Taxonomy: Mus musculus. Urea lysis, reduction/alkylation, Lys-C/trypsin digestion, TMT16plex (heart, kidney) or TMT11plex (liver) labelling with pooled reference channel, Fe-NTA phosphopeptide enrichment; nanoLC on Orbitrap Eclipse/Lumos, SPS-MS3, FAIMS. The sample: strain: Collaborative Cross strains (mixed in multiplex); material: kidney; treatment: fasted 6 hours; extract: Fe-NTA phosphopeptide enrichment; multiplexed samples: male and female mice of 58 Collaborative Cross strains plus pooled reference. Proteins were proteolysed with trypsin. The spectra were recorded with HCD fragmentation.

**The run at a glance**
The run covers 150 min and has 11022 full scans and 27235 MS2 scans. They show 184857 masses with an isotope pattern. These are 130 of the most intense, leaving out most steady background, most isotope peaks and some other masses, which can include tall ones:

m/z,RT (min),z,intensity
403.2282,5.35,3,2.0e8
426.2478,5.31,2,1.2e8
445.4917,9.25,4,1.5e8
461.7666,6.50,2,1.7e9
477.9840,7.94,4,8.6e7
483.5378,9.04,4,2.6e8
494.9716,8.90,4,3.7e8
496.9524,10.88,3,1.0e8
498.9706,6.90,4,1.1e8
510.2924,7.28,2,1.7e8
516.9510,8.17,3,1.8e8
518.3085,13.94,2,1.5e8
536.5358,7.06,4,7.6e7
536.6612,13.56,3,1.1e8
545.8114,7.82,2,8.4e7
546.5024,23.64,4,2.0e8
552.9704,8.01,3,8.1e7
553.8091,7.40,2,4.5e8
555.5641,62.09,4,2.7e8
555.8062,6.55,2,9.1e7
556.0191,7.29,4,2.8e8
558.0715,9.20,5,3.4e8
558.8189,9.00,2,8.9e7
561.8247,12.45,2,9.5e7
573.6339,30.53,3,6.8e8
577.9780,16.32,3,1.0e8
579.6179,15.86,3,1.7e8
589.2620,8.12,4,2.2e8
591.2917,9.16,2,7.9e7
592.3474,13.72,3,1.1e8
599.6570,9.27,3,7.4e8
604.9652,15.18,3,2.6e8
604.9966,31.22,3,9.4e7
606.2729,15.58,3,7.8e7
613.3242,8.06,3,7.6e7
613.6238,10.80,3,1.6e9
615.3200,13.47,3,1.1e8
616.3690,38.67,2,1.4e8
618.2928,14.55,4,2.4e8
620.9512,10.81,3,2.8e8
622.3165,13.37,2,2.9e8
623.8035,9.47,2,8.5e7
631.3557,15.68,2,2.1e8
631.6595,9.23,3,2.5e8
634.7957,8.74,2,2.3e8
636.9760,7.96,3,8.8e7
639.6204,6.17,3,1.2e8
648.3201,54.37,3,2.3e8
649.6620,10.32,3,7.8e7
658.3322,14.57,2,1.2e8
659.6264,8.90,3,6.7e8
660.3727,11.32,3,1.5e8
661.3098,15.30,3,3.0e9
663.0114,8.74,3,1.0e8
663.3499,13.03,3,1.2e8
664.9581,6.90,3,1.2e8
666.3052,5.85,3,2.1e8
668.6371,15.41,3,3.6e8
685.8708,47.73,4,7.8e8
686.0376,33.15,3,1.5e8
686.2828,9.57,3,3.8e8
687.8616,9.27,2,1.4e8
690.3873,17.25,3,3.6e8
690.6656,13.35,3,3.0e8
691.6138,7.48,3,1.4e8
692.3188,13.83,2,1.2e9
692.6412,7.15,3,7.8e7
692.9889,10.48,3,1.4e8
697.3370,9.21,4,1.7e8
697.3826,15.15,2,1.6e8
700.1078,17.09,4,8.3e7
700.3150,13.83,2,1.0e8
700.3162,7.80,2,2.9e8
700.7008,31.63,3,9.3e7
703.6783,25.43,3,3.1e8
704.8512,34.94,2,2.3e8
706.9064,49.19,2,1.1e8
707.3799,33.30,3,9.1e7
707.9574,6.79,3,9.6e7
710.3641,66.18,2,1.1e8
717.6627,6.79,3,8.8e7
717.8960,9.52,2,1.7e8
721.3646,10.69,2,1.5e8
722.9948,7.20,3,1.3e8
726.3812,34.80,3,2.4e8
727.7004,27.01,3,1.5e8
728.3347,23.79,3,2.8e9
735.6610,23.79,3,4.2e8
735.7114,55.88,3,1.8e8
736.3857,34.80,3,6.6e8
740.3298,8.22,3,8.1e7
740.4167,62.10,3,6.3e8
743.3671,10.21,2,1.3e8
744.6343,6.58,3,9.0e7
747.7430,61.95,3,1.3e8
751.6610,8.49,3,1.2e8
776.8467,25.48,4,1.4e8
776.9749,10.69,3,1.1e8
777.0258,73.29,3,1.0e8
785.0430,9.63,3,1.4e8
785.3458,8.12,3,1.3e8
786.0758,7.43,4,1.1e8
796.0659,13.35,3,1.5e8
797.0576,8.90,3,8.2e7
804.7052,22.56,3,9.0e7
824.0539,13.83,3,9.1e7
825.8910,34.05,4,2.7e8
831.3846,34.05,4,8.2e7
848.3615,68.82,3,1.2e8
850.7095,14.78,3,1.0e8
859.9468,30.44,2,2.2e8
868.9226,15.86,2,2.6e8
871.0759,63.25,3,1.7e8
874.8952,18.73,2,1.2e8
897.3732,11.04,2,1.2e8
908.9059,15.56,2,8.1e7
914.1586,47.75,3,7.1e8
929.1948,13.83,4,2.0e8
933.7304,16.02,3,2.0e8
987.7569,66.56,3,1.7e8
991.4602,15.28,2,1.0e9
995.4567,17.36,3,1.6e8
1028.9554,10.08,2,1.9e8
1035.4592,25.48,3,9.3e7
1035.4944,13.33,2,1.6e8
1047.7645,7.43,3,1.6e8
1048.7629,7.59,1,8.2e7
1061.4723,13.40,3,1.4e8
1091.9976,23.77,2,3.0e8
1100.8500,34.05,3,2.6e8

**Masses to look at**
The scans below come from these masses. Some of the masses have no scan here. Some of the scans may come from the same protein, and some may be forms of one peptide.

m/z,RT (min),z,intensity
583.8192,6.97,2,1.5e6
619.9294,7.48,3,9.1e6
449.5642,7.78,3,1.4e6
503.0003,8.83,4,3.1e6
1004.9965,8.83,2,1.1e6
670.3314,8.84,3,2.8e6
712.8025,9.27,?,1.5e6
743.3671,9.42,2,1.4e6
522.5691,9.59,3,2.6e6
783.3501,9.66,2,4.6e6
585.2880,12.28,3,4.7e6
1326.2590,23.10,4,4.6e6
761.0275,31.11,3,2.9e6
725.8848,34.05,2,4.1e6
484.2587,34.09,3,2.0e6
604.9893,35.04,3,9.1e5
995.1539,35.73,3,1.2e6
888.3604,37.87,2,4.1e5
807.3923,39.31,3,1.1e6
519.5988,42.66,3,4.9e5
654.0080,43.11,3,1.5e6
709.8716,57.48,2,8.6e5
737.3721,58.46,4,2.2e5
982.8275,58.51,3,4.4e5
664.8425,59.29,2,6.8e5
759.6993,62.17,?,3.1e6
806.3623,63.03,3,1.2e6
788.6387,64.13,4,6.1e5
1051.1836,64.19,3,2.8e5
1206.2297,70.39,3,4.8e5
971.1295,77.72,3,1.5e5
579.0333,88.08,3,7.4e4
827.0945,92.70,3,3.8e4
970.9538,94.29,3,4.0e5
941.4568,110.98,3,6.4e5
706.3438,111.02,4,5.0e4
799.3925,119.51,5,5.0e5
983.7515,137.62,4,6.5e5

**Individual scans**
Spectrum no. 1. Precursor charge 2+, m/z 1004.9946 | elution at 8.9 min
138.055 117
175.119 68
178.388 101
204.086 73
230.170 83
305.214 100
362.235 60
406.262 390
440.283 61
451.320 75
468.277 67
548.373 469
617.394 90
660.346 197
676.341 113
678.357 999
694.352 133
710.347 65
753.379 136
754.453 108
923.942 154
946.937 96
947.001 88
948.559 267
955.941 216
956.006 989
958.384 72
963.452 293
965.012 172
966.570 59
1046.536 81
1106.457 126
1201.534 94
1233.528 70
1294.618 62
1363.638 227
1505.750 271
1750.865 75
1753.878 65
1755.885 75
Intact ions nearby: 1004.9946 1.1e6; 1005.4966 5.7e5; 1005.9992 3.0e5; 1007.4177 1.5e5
Potential peptides: {"(+304.21)-TPGNC(+57.02)EPPHS(+79.97)PK(+304.21)": 0.99}
Source protein: Protein cordon-bleu (Cobl, Q5NBX1)
Annotated peaks:
mz,ion
956.006,precursor-H3PO4++
548.373,y2+
406.262,b1+
963.452,b6+
1505.750,y11-H3PO4+
948.559,y6-H3PO4+
1363.638,b10-H3PO4+
753.379,y11-H3PO4++
676.341,y9-H3PO4++
754.453,y4-H3PO4+
305.214,cleaved tag
617.394,y3-H3PO4+
1046.536,y6+
451.320,y1+
1294.618,b9+

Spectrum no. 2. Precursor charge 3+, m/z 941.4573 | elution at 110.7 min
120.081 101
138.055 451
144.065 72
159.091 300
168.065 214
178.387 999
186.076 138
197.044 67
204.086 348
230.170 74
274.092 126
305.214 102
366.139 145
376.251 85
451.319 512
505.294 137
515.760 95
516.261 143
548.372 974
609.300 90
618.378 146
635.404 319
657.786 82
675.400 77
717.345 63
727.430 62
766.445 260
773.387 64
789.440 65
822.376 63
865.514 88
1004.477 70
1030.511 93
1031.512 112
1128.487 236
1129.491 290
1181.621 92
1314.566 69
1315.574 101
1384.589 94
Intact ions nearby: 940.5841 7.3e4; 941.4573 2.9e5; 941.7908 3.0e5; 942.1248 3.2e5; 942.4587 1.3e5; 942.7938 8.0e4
Potential peptides: {"(+304.21)-AELGNS(+79.97)GDWSQIADEVMSPK(+304.21)": 0.99}
Source protein: Villin-1 (Vil1, Q62468)
Annotated peaks:
mz,ion
548.372,y2+
451.319,y1+
635.404,y3+
159.091,immonium W
1129.491,b8+ isotope
766.445,y4+
1128.487,b8+
618.378,b3+
505.294,b2+
1031.512,b8-H3PO4+ isotope
305.214,cleaved tag
1315.574,b9+ isotope
1030.511,b8-H3PO4+
865.514,y5+
376.251,b1+
675.400,b4+
1314.566,b9+
789.440,b5+

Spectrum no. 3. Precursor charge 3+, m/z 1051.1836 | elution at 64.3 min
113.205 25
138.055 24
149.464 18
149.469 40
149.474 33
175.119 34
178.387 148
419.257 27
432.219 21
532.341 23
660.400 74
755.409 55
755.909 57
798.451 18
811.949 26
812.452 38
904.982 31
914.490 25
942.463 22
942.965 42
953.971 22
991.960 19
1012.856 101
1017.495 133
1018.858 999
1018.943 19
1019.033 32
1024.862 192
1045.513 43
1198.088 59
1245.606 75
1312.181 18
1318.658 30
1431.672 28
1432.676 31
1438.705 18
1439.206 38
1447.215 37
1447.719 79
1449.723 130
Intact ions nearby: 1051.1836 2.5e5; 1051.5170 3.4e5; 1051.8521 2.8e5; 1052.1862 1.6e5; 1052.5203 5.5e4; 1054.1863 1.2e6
Potential peptides: {"(+304.21)-NLQPLGQDRNS(+79.97)LADLDSQLQEQER": 0.90}
Source protein: Isoform 2 of Pleckstrin homology domain-containing family A member 7 (Plekha7, Q3UIL6-2) (or a close relative)
Annotated peaks:
mz,ion
1017.495,y8+
1245.606,y10+
660.400,b3+
755.909,b11-H3PO4++ isotope
755.409,b11-H3PO4++
1045.513,precursor-NH3+++
942.965,y16-H3PO4++ isotope
812.452,b12-H3PO4++ isotope
175.119,y1+
1019.033,b16-H3PO4++
1432.676,y12+ isotope
904.982,b14-H3PO4++
1431.672,y12+
419.257,b1+
811.949,b12-H3PO4++
532.341,b2+
942.463,y16-H3PO4++
953.971,b14++
432.219,y3+

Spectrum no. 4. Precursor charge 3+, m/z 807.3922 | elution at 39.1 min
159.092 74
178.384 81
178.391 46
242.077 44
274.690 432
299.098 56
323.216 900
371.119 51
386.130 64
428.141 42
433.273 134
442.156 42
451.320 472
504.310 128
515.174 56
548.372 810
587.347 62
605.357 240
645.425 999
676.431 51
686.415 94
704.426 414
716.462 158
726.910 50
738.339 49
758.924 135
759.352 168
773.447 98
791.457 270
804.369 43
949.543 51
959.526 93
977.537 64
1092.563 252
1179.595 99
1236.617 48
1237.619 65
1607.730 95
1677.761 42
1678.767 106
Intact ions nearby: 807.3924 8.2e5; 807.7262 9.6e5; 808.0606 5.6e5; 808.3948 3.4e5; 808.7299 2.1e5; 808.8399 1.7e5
Potential peptides: {"(+304.21)-QATVSWDSGGS(+79.97)DEAPPK(+304.21)": 0.95}
Source protein: Focal adhesion kinase 1 (Ptk2, P34152)
Annotated peaks:
mz,ion
645.425,y3+
323.216,y3++
548.372,y2+
451.320,y1+
274.690,y2++
704.426,b4+
791.457,b5+
1092.563,b7+
605.357,b3+
716.462,y4+
433.273,b1+
504.310,b2+
1179.595,b8+
773.447,b5-H2O+
686.415,b4-H2O+
959.526,b6-H2O+
159.092,immonium W
1237.619,b9+ isotope
977.537,b6+
587.347,b3-H2O+
676.431,a4+
949.543,a6+
1236.617,b9+
1677.761,b14-H3PO4+

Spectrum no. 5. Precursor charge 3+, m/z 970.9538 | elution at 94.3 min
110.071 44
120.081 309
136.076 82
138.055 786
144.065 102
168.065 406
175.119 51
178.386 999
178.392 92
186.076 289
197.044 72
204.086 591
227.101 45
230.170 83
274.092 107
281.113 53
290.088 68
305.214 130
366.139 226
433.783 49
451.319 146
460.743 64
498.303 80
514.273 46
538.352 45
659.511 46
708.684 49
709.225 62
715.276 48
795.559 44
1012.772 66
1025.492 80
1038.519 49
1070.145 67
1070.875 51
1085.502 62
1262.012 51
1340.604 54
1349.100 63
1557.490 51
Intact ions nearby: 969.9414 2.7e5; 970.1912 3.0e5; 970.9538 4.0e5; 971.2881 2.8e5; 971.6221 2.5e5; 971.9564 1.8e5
Potential peptides: none found

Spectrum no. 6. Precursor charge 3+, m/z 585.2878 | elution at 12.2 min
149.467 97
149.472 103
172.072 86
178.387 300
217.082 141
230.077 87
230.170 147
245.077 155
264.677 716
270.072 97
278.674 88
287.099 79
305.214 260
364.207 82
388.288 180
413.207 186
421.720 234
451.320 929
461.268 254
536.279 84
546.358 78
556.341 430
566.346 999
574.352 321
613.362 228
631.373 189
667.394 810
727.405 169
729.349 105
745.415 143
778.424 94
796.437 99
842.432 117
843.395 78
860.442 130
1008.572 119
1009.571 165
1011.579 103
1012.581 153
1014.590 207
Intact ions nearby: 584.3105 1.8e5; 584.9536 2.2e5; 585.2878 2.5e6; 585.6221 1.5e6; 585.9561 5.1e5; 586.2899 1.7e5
Potential peptides: {"(+304.21)-SS(+79.97)LGNDETDK(+304.21)": 0.60, "(+304.21)-S(+79.97)SLGNDETDK(+304.21)": 0.40}
These differ only in where the modification sits.
Source protein: Protein cordon-bleu (Cobl, Q5NBX1)
Annotated peaks for the first candidate:
mz,ion
566.346,y2+
451.320,y1+
667.394,y3+
574.352,b3-H3PO4+
305.214,cleaved tag
461.268,b2-H3PO4+
631.373,b4-H3PO4+
245.077,int(DE)
745.415,b5-H3PO4+
217.082,int(TD)
860.442,b6-H3PO4+
729.349,b4+
796.437,y4+
778.424,y4-H2O+
230.077,int(ND)
172.072,int(GN)
287.099,int(GND)
843.395,b5+

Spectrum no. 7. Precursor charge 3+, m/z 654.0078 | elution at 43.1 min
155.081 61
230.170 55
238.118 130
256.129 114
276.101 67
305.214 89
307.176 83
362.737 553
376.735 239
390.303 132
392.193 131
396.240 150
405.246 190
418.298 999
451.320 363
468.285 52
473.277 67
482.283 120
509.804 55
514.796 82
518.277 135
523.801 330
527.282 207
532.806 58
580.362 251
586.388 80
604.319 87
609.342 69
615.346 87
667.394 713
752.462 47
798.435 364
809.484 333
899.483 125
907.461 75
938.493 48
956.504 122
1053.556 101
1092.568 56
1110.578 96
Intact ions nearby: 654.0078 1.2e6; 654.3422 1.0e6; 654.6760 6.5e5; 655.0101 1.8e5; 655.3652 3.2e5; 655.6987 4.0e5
Potential peptides: {"(+304.21)-LPAS(+79.97)PGPGTMSEK(+304.21)": 0.99}
Source protein: Ptms protein (Ptms, Q66JR8)
Annotated peaks:
mz,ion
418.298,b1+
667.394,y3+
798.435,y4+
451.320,y1+
809.484,b6-H3PO4+
580.362,y2+
527.282,y7++
518.277,y7-H2O++
390.303,a1+
238.118,int(PGT-H2O)
899.483,y5+
956.504,y6+
256.129,int(PGT)
1053.556,y7+
1110.578,y8+
305.214,cleaved tag
604.319,y9++
586.388,b3+
907.461,b6+
155.081,int(PG)
1092.568,y8-H2O+
938.493,y6-H2O+
752.462,b5-H3PO4+

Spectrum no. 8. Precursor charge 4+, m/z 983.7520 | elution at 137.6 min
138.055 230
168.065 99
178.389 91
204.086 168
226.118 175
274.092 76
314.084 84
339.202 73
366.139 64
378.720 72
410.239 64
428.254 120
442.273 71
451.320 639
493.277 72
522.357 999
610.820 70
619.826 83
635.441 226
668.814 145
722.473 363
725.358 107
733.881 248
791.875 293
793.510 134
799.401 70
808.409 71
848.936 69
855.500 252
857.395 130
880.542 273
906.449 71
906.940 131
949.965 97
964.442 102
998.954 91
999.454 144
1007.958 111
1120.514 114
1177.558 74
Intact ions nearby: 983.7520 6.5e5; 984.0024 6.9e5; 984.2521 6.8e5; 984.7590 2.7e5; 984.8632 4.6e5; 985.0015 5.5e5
Potential peptides: {"(+304.21)-HLSNVSSTGS(+79.97)IDMVDSPQLATLADEVSASLAK(+304.21)": 0.35, "(+304.21)-HLSNVSS(+79.97)TGSIDMVDSPQLATLADEVSASLAK(+304.21)": 0.30, "(+304.21)-HLSNVS(+79.97)STGSIDMVDSPQLATLADEVSASLAK(+304.21)": 0.15, "(+304.21)-HLSNVSST(+79.97)GSIDMVDSPQLATLADEVSASLAK(+304.21)": 0.10}
These differ only in where the modification sits.
Source protein: Microtubule-associated protein tau (Mapt, P10637)
Annotated peaks for the first candidate:
mz,ion
522.357,y2+
451.320,y1+
722.473,y4+
791.875,b12++
880.542,y6+
855.500,b5+
635.441,y3+
226.118,int(PQ)
668.814,b10-H2O++
999.454,b16-NH3++
793.510,y5+
857.395,b13++
428.254,b5++
1120.514,b18++
1007.958,b16++
725.358,b11-H2O++
964.442,b15++
998.954,b16-H2O++
339.202,int(PQL)
378.720,b4++
808.409,b13-H3PO4++
442.273,b1+
410.239,int(PQLA)

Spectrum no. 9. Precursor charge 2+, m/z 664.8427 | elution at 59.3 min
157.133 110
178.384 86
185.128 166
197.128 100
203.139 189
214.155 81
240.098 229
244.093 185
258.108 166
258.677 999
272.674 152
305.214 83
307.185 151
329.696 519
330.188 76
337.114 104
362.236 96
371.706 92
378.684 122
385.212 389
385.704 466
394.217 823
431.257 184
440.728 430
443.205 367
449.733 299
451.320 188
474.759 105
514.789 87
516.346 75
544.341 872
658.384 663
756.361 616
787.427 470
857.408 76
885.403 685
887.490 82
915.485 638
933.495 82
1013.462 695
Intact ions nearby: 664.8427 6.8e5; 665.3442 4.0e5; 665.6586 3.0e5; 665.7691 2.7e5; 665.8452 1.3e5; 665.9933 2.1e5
Potential peptides: {"(+304.21)-GS(+79.97)LNEQIAL": 0.99}
Source protein: Acyl-CoA-binding domain-containing protein 5 (Acbd5, Q5XG73)
Annotated peaks:
mz,ion
544.341,b3-H3PO4+
1013.462,b6+
885.403,b5+
658.384,b4-H3PO4+
915.485,b6-H3PO4+
756.361,b4+
787.427,b5-H3PO4+
240.098,int(EQ-H2O)
203.139,y2+
244.093,int(NE)
431.257,b2-H3PO4+
185.128,y2-H2O+
258.108,int(EQ)
362.236,b1+
305.214,cleaved tag
857.408,a5+

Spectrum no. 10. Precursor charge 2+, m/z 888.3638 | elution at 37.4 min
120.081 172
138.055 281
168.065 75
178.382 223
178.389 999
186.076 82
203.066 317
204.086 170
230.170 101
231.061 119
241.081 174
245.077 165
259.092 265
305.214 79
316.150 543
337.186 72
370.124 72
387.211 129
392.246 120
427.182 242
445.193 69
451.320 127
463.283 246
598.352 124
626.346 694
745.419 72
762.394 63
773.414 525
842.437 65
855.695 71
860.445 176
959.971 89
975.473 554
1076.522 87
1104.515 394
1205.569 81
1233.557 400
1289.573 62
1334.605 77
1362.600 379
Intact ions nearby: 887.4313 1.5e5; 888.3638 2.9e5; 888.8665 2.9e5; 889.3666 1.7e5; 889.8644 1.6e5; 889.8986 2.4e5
Potential peptides: {"(+304.21)-SAYFSDEEELS(+79.97)D": 0.99}
Source protein: Zinc finger CCHC-type and RNA-binding motif-containing protein 1 (Zcrb1, Q9CZ96)
Annotated peaks:
mz,ion
626.346,b3+
975.473,b6+
316.150,y3-H3PO4+
773.414,b4+
1233.557,b8+
1104.515,b7+
1362.600,b9+
203.066,y2-H3PO4+
259.092,int(EE)
463.283,b2+
860.445,b5+
241.081,int(EE-H2O)
120.081,immonium F
245.077,int(DE)
598.352,a3+
392.246,b1+
1076.522,a7+
1205.569,a8+
305.214,cleaved tag
1334.605,a9+
745.419,a4+
445.193,y4-H3PO4+
842.437,b5-H2O+

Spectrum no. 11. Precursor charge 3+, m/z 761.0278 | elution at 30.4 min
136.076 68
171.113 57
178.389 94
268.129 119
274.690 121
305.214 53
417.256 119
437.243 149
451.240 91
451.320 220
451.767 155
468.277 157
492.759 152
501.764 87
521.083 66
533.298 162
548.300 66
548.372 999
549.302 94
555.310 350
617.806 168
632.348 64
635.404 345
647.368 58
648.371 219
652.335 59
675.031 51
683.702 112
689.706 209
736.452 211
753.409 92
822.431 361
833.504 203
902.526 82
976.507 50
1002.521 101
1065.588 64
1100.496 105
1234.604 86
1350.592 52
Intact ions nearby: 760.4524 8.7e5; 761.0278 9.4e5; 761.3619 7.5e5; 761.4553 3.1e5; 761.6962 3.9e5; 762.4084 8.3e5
Potential peptides: {"(+304.21)-YSPTS(+79.97)PTYS(+79.97)PTSPK(+304.21)": 0.98}
Source protein: DNA-directed RNA polymerase II subunit RPB1 (Polr2a, P08775)
Annotated peaks:
mz,ion
548.372,y2+
822.431,b5-H3PO4+
555.310,b2+
635.404,y3+
451.320,y1+
736.452,y4+
833.504,y5+
533.298,y7-H3PO4++
468.277,b1+
451.767,y6-H3PO4++
274.690,y2++
417.256,y5++
1100.496,b7-H2O+
753.409,b4+
902.526,y6-H3PO4+
136.076,immonium Y
632.348,y9-H3PO4++
1065.588,y7-H3PO4+
305.214,cleaved tag
1350.592,b9-H3PO4+

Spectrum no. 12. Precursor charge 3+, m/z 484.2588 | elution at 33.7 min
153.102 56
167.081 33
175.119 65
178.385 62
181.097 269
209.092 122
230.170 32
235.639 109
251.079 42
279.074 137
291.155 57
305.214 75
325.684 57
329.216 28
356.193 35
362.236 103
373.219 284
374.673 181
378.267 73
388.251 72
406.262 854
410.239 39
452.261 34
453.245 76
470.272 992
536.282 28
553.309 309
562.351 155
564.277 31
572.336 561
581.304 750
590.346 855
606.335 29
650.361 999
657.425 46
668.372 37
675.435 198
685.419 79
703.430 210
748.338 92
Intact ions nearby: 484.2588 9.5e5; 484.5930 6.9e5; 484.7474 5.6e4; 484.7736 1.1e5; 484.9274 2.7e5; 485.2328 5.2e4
Potential peptides: {"(+304.21)-TPSLPT(+79.97)PPTR": 0.99}
Source protein: Microtubule-associated protein tau (Mapt, P10637)
Annotated peaks:
mz,ion
650.361,y6-H3PO4+
470.272,y4+
590.346,b3+
406.262,b1+
572.336,b3-H2O+
553.309,y5-H3PO4+
373.219,y3+
703.430,b4+
675.435,a4+
374.673,y6++
562.351,a3+
279.074,int(PT(+79.97))
235.639,y4++
748.338,y6+
685.419,b4-H2O+
453.245,y4-NH3+
305.214,cleaved tag
378.267,a1+
175.119,y1+
325.684,y6-H3PO4++
251.079,int(PT(+79.97)-CO)
356.193,y3-NH3+
452.261,y4-H2O+

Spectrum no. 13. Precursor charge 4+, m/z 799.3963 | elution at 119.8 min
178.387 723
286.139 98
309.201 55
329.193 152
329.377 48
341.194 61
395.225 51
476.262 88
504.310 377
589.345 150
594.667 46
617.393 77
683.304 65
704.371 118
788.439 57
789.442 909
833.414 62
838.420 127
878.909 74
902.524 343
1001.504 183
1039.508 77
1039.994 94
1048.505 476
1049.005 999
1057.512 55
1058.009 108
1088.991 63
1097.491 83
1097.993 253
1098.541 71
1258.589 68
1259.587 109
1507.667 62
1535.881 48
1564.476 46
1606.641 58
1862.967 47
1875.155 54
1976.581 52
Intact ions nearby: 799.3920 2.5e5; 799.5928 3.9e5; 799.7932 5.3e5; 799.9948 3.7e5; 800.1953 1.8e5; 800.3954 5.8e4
Potential peptides: {"(+304.21)-GAALGDLVPSRPPSFS(+79.97)PC(+57.02)PAEDLFPGR": 0.60, "(+304.21)-GAALGDLVPS(+79.97)RPPSFSPC(+57.02)PAEDLFPGR": 0.20, "(+304.21)-GAALGDLVPSRPPS(+79.97)FSPC(+57.02)PAEDLFPGR": 0.15}
These differ only in where the modification sits.
Source protein: Leucine-rich repeat and calponin homology domain-containing protein 4 (Lrch4, Q921G6)
Annotated peaks for the first candidate:
mz,ion
1049.005,y19-H3PO4++ isotope
789.442,b6+
1048.505,y19-H3PO4++
504.310,b3+
902.524,b7+
1001.504,y9+
329.193,y3+
589.345,y5+
704.371,y6+
286.139,int(LGD)
476.262,y4+
1097.491,y19++
617.393,b4+
1258.589,y11+
833.414,y7+
341.194,int(PSR)
1535.881,b13+

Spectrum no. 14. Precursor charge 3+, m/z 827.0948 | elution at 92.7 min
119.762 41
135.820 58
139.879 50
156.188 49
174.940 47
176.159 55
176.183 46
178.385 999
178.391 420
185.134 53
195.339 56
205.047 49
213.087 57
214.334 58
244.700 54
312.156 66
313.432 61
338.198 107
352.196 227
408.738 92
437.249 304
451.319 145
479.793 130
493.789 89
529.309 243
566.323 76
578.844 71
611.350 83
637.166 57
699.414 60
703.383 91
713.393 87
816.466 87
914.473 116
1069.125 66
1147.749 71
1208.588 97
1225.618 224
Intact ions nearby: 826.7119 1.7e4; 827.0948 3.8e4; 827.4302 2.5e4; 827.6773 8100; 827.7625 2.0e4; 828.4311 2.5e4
Potential peptides: {"(+304.21)-GFGHIGIAVPDVYS(+79.97)AC(+57.02)K(+304.21)": 0.98}
Source protein: Lactoylglutathione lyase (Glo1, Q9CPU0)
Annotated peaks:
mz,ion
437.249,b6++
529.309,b8++
352.196,b4++
1225.618,y8-H3PO4+
451.319,y1+
914.473,y5-H3PO4+
408.738,b5++
703.383,b4+
493.789,b7++
816.466,b5+
611.350,y2+
566.323,b3+
578.844,b9++
312.156,int(VPD)

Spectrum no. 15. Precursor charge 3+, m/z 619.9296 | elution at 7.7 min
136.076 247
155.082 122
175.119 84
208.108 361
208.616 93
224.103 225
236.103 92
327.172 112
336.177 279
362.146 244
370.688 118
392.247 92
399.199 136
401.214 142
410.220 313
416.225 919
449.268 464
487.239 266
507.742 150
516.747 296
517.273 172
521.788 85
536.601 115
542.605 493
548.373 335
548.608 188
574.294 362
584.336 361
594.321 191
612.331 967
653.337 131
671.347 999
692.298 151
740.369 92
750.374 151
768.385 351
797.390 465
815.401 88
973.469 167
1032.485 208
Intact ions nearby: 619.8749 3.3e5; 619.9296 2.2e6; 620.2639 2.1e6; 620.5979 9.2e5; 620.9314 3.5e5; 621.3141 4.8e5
Potential peptides: {"(+304.21)-SGYSS(+79.97)PGS(+79.97)PGTPGSR": 0.75, "(+304.21)-SGYS(+79.97)SPGS(+79.97)PGTPGSR": 0.20}
These differ only in where the modification sits.
Source protein: Microtubule-associated protein tau (Mapt, P10637)
Annotated peaks for the first candidate:
mz,ion
671.347,y7+
612.331,b3+
416.225,y4+
797.390,y9-H3PO4+
449.268,b2+
574.294,y6+
584.336,a3+
768.385,b5-H3PO4+
336.177,y7++
136.076,immonium Y
594.321,b3-H2O+
517.273,y5+
399.199,y4-NH3+
653.337,y7-H2O+
155.082,int(PG)
370.688,y8-H3PO4++
327.172,y7-H2O++
208.616,y4++
392.247,b1+
740.369,y8-H3PO4+
175.119,y1+

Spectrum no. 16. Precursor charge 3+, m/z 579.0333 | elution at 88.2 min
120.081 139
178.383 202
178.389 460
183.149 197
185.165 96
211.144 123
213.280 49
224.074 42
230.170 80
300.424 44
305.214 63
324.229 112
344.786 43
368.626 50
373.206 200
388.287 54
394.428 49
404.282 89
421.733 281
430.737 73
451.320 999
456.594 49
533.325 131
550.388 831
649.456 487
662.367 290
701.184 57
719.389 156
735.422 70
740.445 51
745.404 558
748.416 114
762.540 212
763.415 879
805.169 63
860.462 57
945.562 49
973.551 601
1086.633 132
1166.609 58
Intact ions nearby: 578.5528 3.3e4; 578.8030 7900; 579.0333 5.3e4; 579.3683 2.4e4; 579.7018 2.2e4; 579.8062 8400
Potential peptides: {"(+304.21)-DLETPIIVVK(+304.21)": 0.99}
Source protein: Villin-1 (Vil1, Q62468)
Annotated peaks:
mz,ion
451.320,y1+
763.415,b4+
550.388,y2+
973.551,b6+
745.404,b4-H2O+
649.456,y3+
662.367,b3+
762.540,y4+
183.149,int(PI-CO)
1086.633,b7+
533.325,b2+
211.144,int(PI)
324.229,int(PII)
735.422,a4+
305.214,cleaved tag
860.462,b5+
945.562,a6+

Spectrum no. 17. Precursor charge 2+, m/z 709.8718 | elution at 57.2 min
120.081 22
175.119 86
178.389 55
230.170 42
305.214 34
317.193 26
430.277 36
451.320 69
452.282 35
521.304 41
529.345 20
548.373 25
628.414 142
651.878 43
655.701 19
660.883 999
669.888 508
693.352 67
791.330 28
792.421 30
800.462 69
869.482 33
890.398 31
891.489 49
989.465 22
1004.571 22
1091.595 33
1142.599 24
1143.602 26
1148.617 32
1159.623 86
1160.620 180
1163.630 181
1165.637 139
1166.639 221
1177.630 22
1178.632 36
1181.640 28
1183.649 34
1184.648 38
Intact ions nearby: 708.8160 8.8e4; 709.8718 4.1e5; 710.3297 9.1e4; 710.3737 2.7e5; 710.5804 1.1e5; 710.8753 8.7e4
Potential peptides: {"(+304.21)-FS(+79.97)GDVVLAAR": 0.99}
Source protein: Carbonyl reductase [NADPH] 1 (Cbr1, P48758)
Annotated peaks:
mz,ion
660.883,precursor-H3PO4++
628.414,y6+
175.119,y1+
800.462,y8+
693.352,b4-H3PO4+
891.489,b6-H3PO4+
521.304,b2-H3PO4+
430.277,y4+
452.282,b1+
305.214,cleaved tag
869.482,y9-H3PO4+
890.398,b5+
792.421,b5-H3PO4+
791.330,b4+
317.193,y3+
1004.571,b7-H3PO4+
989.465,b6+
120.081,immonium F
529.345,y5+

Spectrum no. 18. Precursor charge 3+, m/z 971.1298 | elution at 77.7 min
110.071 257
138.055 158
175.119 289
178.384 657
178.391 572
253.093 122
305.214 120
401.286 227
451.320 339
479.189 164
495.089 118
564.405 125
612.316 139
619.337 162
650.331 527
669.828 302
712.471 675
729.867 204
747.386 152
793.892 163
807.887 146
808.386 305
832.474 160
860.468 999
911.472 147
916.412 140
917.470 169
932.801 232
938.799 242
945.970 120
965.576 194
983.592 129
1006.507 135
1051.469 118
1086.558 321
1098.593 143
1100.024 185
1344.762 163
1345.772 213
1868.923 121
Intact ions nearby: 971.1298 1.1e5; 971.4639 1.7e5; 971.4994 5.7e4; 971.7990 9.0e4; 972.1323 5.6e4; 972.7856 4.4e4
Potential peptides: {"(+304.21)-SEEPLPEHDFEM(+15.99)S(+79.97)PSSPTLLLR": 0.65, "(+304.21)-SEEPLPEHDFEM(+15.99)SPSS(+79.97)PTLLLR": 0.30, "(+304.21)-SEEPLPEHDFEM(+15.99)SPS(+79.97)SPTLLLR": 0.05}
These differ only in where the modification sits.
Source protein: KAT8 regulatory NSL complex subunit 1-like protein (Kansl1l, Q5DTI6)
Annotated peaks for the first candidate:
mz,ion
860.468,b5+
712.471,y6+
650.331,b3+
1086.558,b7+
669.828,b9++
175.119,y1+
110.071,immonium H
401.286,y3+
965.576,y9-H2O+
479.189,int(PEHD)
832.474,a5+
747.386,b4+
807.887,b11++
612.316,b8++
983.592,y9+
253.093,int(HD)
305.214,cleaved tag
1051.469,b16-H3PO4++

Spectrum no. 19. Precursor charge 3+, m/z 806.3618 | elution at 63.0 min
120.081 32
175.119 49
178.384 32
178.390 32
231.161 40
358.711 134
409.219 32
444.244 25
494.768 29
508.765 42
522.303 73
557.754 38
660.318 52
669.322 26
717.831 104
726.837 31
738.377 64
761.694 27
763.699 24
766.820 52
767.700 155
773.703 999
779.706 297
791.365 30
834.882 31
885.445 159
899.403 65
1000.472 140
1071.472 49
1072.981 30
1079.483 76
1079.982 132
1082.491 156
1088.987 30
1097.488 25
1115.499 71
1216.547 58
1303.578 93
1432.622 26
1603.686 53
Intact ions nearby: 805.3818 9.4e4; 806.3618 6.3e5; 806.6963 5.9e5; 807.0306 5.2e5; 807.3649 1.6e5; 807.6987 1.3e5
Potential peptides: {"(+304.21)-RWS(+79.97)GNESTDDFSELSFR": 0.99}
Source protein: Leucine-rich repeat and calponin homology domain-containing protein 4 (Lrch4, Q921G6)
Annotated peaks:
mz,ion
773.703,precursor-H3PO4+++
885.445,y7+
1000.472,y8+
358.711,b3-H3PO4++
717.831,b10-H3PO4++
1303.578,y11+
522.303,y4+
1115.499,y9+
899.403,b13-H3PO4++
738.377,y6+
1216.547,y10+
1603.686,y14+
660.318,b9-H3PO4++
766.820,b10++
175.119,y1+
508.765,b6-H3PO4++
231.161,b1++
557.754,b6++
409.219,y3+
120.081,immonium F
834.882,b12-H3PO4++
791.365,b11-H3PO4++
1432.622,y12+
444.244,b5-H3PO4++

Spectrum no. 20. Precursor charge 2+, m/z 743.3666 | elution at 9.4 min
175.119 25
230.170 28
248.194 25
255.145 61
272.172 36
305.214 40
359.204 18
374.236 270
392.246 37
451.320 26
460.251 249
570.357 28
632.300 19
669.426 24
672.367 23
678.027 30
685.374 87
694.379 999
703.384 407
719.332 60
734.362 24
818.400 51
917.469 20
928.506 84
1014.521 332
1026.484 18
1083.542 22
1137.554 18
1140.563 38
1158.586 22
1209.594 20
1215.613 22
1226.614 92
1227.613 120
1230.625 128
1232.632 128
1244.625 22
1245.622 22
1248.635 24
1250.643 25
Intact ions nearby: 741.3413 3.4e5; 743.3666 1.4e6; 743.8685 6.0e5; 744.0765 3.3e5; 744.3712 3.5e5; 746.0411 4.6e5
Potential peptides: {"(+304.21)-S(+79.97)PVVSGDTSPR": 0.99}
Source protein: Microtubule-associated protein tau (Mapt, P10637)
Annotated peaks:
mz,ion
694.379,precursor-H3PO4++
1014.521,y10+
460.251,y4+
928.506,b7-H3PO4+
255.145,y2-NH3+
719.332,y7+
818.400,y8+
305.214,cleaved tag
272.172,y2+
570.357,b3-H3PO4+
175.119,y1+
669.426,b4-H3PO4+
734.362,precursor-H2O++
917.469,y9+
632.300,y6+
1026.484,b7+
359.204,y3+

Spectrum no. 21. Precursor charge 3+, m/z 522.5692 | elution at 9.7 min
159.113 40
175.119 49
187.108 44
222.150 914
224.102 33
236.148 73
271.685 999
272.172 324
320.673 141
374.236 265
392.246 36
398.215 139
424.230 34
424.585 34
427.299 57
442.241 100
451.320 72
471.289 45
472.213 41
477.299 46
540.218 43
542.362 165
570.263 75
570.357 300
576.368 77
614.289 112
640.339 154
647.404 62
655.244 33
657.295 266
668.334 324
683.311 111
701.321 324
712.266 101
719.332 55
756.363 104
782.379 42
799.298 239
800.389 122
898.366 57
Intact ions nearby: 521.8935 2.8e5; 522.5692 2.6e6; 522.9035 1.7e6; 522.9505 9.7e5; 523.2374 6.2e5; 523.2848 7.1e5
Compared with scan 20, this peptide measures about 79.97 Da heavier. Recurring here: scan 20's y1+ and y2+. Moved by the same mass: that scan's y4+ to 540.218, y6+ to 712.266, y7+ to 799.298, y8+ to 898.366.
Potential peptides: {"(+304.21)-S(+79.97)PVVSGDTS(+79.97)PR": 0.85, "(+304.21)-S(+79.97)PVVSGDT(+79.97)SPR": 0.15}
These differ only in where the modification sits.
Source protein: Microtubule-associated protein tau (Mapt, P10637)
Annotated peaks for the first candidate:
mz,ion
668.334,b3+
701.321,y7-H3PO4+
272.172,y2+
570.357,b3-H3PO4+
799.298,y7+
640.339,a3+
800.389,y8-H3PO4+
614.289,y6-H3PO4+
712.266,y6+
442.241,y4-H3PO4+
898.366,y8+
175.119,y1+
471.289,b2-H3PO4+
540.218,y4+
472.213,b1+
655.244,y5+

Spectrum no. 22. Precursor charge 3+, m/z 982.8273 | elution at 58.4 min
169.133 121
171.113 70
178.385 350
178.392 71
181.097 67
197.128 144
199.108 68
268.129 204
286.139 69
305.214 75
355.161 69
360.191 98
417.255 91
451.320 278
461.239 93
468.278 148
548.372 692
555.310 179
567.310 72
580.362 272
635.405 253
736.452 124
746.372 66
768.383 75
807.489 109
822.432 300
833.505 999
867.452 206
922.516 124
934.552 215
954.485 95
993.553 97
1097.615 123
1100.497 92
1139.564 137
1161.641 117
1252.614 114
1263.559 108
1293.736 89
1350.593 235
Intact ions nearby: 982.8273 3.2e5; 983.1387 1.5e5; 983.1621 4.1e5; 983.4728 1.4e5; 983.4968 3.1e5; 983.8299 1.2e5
Potential peptides: {"(+304.21)-YSPTS(+79.97)PTYSPTSPVYTPTSPK(+304.21)": 0.85, "(+304.21)-YSPT(+79.97)SPTYSPTSPVYTPTSPK(+304.21)": 0.10}
These differ only in where the modification sits.
Source protein: DNA-directed RNA polymerase II subunit RPB1 (Polr2a, P08775)
Annotated peaks for the first candidate:
mz,ion
833.505,y5+
548.372,y2+
822.432,b5-H3PO4+
451.320,y1+
635.405,y3+
1350.593,b9-H2O+
934.552,y6+
268.129,int(SPT-H2O)
555.310,b2+
468.278,b1+
197.128,int(PV)
736.452,y4+
1097.615,y7+
169.133,int(PV-CO)
1263.559,b8-H2O+
360.191,int(PVY)
461.239,int(PVYT)
1100.497,b7-H2O+
417.255,y5++
1293.736,y9+
305.214,cleaved tag
171.113,int(PT-CO)
286.139,int(SPT)
199.108,int(PT)
181.097,int(PT-H2O)

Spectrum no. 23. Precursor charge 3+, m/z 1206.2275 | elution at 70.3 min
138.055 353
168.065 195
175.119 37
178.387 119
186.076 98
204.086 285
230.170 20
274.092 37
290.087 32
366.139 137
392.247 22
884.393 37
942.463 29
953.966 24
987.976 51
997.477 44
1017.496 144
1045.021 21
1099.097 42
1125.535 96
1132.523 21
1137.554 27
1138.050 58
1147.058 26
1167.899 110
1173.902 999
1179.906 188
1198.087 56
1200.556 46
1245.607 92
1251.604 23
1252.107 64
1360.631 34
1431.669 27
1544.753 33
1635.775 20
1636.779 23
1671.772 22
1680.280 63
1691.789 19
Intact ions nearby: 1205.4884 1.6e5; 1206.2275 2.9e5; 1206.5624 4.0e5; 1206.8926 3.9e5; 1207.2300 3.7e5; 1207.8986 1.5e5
Relative to scan 3, this peptide measures about 465.13 Da heavier. The peaks in common include scan 3's y1+, y8+, y10+ and y12+. Shifted by that mass: scan 3's b1+ to 884.393 (b5+ here), b2+ to 997.477 (b6+ here), b3+ to 1125.535 (b7+ here).
Potential peptides: {"(+304.21)-SSMC(+57.02)NLQPLGQDRNS(+79.97)LADLDSQLQEQER": 0.90}
Source protein: Isoform 2 of Pleckstrin homology domain-containing family A member 7 (Plekha7, Q3UIL6-2) (or a close relative)
Annotated peaks:
mz,ion
1017.496,y8+
1125.535,b7+
1245.607,y10+
1252.107,b20-H3PO4++ isotope
1138.050,b18-H3PO4++ isotope
987.976,b15-H3PO4++
1200.556,precursor-NH3+++
997.477,b6+
884.393,b5+
175.119,y1+
1360.631,y11+
1544.753,y13+
942.463,y16-H3PO4++
1137.554,b18-H3PO4++
1431.669,y12+
1636.779,b12+ isotope
1251.604,b20-H3PO4++
392.247,b1+
1132.523,y9+
1635.775,b12+

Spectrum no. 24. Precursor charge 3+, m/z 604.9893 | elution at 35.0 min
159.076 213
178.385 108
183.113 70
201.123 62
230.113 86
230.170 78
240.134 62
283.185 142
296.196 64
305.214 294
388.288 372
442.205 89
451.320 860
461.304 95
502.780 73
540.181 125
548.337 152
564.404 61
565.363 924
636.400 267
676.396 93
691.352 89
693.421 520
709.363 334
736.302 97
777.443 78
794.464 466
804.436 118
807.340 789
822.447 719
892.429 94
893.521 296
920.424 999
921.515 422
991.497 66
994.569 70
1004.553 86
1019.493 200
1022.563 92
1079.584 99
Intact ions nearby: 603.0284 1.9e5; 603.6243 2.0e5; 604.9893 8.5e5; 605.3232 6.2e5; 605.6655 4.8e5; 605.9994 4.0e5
Potential peptides: {"(+42.01)-S(+79.97)SSRPVALVTGANK(+304.21)": 0.55, "(+42.01)-SS(+79.97)SRPVALVTGANK(+304.21)": 0.25, "(+42.01)-SSS(+79.97)RPVALVTGANK(+304.21)": 0.20}
These differ only in where the modification sits.
Source protein: Carbonyl reductase [NADPH] 1 (Cbr1, P48758)
Annotated peaks for the first candidate:
mz,ion
920.424,b8+
565.363,y2+
451.320,y1+
807.340,b7+
822.447,b8-H3PO4+
693.421,y4+
794.464,y5+
921.515,b9-H3PO4+
709.363,b7-H3PO4+
305.214,cleaved tag
636.400,y3+
159.076,int(TG)
1019.493,b9+
548.337,y2-NH3+
283.185,y2++
540.181,b4+
1079.584,b11-H3PO4+
736.302,b6+
892.429,a8+
676.396,y4-NH3+
1022.563,b10-H3PO4+
442.205,b4-H3PO4+
230.113,int(TGA)
777.443,y5-NH3+
183.113,int(VT-H2O)
991.497,a9+
201.123,int(VT)

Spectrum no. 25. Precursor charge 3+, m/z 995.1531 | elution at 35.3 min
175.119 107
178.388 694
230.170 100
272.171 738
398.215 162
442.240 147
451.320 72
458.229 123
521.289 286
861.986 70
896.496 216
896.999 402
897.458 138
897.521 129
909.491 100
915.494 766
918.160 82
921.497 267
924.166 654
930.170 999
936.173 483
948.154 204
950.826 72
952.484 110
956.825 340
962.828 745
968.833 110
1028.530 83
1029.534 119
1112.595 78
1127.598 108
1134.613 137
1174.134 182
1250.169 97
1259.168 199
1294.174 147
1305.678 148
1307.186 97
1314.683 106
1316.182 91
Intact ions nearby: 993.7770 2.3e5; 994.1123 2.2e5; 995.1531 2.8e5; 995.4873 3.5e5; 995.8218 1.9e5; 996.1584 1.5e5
Potential peptides: {"(+304.21)-TDHGAEIVYK(+304.21)S(+79.97)PVVSGDTS(+79.97)PR": 0.80, "(+304.21)-TDHGAEIVYK(+304.21)SPVVS(+79.97)GDTS(+79.97)PR": 0.05}
These differ only in where the modification sits.
Source protein: Microtubule-associated protein tau (Mapt, P10637)
Annotated peaks for the first candidate:
mz,ion
272.171,y2+
896.999,b11-H3PO4++ isotope
521.289,b2+
896.496,b11-H3PO4++
442.240,y4-H3PO4+
458.229,b6++
1127.598,b8+
175.119,y1+
1028.530,b7+
861.986,b10++

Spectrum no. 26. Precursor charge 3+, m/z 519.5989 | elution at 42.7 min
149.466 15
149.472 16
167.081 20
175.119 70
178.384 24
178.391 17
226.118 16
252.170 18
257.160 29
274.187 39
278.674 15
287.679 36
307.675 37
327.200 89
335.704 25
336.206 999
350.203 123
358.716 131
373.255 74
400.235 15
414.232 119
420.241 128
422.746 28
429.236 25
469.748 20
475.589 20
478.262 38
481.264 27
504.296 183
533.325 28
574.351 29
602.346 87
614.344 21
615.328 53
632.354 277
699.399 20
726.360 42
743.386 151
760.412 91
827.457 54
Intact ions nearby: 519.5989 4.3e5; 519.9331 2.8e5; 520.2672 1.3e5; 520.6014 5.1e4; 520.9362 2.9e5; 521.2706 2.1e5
Potential peptides: {"(+304.21)-DLS(+79.97)PQQMVVR": 0.99}
Source protein: Histidine--tRNA ligase, mitochondrial (Hars2, Q99KK9)
Annotated peaks:
mz,ion
632.354,y5+
504.296,y4+
743.386,y6-NH3+
420.241,b1+
760.412,y6+
602.346,b3-H3PO4+
373.255,y3+
175.119,y1+
827.457,b5-H3PO4+
615.328,y5-NH3+
274.187,y2+
257.160,y2-NH3+
533.325,b2+
429.236,y7++
699.399,b4-H3PO4+
226.118,int(PQ)

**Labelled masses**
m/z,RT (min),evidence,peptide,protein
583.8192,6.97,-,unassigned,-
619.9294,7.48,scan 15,(+304.21)-SGYSS(+79.97)PGS(+79.97)PGTPGSR (site uncertain),Mapt
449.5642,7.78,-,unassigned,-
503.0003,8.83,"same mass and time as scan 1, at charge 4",(+304.21)-TPGNC(+57.02)EPPHS(+79.97)PK(+304.21),Cobl
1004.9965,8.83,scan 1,(+304.21)-TPGNC(+57.02)EPPHS(+79.97)PK(+304.21),Cobl
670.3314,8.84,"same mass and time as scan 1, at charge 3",(+304.21)-TPGNC(+57.02)EPPHS(+79.97)PK(+304.21),Cobl
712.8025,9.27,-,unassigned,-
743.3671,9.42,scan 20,(+304.21)-S(+79.97)PVVSGDTSPR,Mapt
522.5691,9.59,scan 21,(+304.21)-S(+79.97)PVVSGDTS(+79.97)PR (site uncertain),Mapt
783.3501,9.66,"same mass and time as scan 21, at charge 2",(+304.21)-S(+79.97)PVVSGDTS(+79.97)PR (site uncertain),Mapt
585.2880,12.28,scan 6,(+304.21)-SS(+79.97)LGNDETDK(+304.21) (site uncertain),Cobl
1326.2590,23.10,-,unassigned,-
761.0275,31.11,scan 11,(+304.21)-YSPTS(+79.97)PTYS(+79.97)PTSPK(+304.21),Polr2a
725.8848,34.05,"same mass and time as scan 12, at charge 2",(+304.21)-TPSLPT(+79.97)PPTR,Mapt
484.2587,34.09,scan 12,(+304.21)-TPSLPT(+79.97)PPTR,Mapt
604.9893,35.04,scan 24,(+42.01)-S(+79.97)SSRPVALVTGANK(+304.21) (site uncertain),Cbr1
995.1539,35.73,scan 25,(+304.21)-TDHGAEIVYK(+304.21)S(+79.97)PVVSGDTS(+79.97)PR (site uncertain),Mapt
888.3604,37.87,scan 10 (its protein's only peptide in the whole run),(+304.21)-SAYFSDEEELS(+79.97)D,Zcrb1 (rests on one peptide)
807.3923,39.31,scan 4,(+304.21)-QATVSWDSGGS(+79.97)DEAPPK(+304.21),Ptk2
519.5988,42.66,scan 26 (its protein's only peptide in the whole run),(+304.21)-DLS(+79.97)PQQMVVR,Hars2 (rests on one peptide)
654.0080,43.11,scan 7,(+304.21)-LPAS(+79.97)PGPGTMSEK(+304.21),Ptms
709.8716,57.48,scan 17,(+304.21)-FS(+79.97)GDVVLAAR,Cbr1
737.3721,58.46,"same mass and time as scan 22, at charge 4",(+304.21)-YSPTS(+79.97)PTYSPTSPVYTPTSPK(+304.21) (site uncertain),Polr2a
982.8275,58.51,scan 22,(+304.21)-YSPTS(+79.97)PTYSPTSPVYTPTSPK(+304.21) (site uncertain),Polr2a
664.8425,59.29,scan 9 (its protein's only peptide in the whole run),(+304.21)-GS(+79.97)LNEQIAL,Acbd5 (rests on one peptide)
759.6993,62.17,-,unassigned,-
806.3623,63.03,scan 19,(+304.21)-RWS(+79.97)GNESTDDFSELSFR,Lrch4
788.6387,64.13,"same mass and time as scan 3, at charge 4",(+304.21)-NLQPLGQDRNS(+79.97)LADLDSQLQEQER,Plekha7 (or a close relative)
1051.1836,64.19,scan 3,(+304.21)-NLQPLGQDRNS(+79.97)LADLDSQLQEQER,Plekha7 (or a close relative)
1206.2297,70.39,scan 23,(+304.21)-SSMC(+57.02)NLQPLGQDRNS(+79.97)LADLDSQLQEQER,Plekha7 (or a close relative)
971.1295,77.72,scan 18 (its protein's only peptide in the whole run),(+304.21)-SEEPLPEHDFEM(+15.99)S(+79.97)PSSPTLLLR (site uncertain),Kansl1l (rests on one peptide)
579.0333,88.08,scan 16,(+304.21)-DLETPIIVVK(+304.21),Vil1
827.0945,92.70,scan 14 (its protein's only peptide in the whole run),(+304.21)-GFGHIGIAVPDVYS(+79.97)AC(+57.02)K(+304.21),Glo1 (rests on one peptide)
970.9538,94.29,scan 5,unassigned,-
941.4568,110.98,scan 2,(+304.21)-AELGNS(+79.97)GDWSQIADEVMSPK(+304.21),Vil1
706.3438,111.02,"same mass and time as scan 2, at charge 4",(+304.21)-AELGNS(+79.97)GDWSQIADEVMSPK(+304.21),Vil1
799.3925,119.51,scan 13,(+304.21)-GAALGDLVPSRPPSFS(+79.97)PC(+57.02)PAEDLFPGR (site uncertain),Lrch4
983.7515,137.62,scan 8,(+304.21)-HLSNVSSTGS(+79.97)IDMVDSPQLATLADEVSASLAK(+304.21) (site uncertain),Mapt

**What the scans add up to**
- Scans 1 and 6: 2 peptides of Protein cordon-bleu (Cobl, Q5NBX1). These scans cover residues 234-243 and 1119-1130 of its 1337 residues.
- Scans 2 and 16: 2 peptides of Villin-1 (Vil1, Q62468). These scans cover residues 690-699 and 730-749 of its 827 residues.
- Scans 3 and 23: 2 peptides of Isoform 2 of Pleckstrin homology domain-containing family A member 7 (Plekha7, Q3UIL6-2). These scans cover residues 1212-1239 of its 1266 residues. Each could also come from a close relative.
- Scans 8, 12, 15, 20, 21 and 25: 5 peptides of Microtubule-associated protein tau (Mapt, P10637). These scans cover residues 487-501, 504-513 and 678-730 of its 733 residues.
- Scans 11 and 22: 2 peptides of DNA-directed RNA polymerase II subunit RPB1 (Polr2a, P08775). These scans cover residues 1888-1922 of its 1970 residues.
- Scans 13 and 19: 2 peptides of Leucine-rich repeat and calponin homology domain-containing protein 4 (Lrch4, Q921G6). These scans cover residues 266-292 and 311-327 of its 680 residues.
- Scans 17 and 24: 2 peptides of Carbonyl reductase [NADPH] 1 (Cbr1, P48758). These scans cover residues 2-15 and 29-38 of its 277 residues.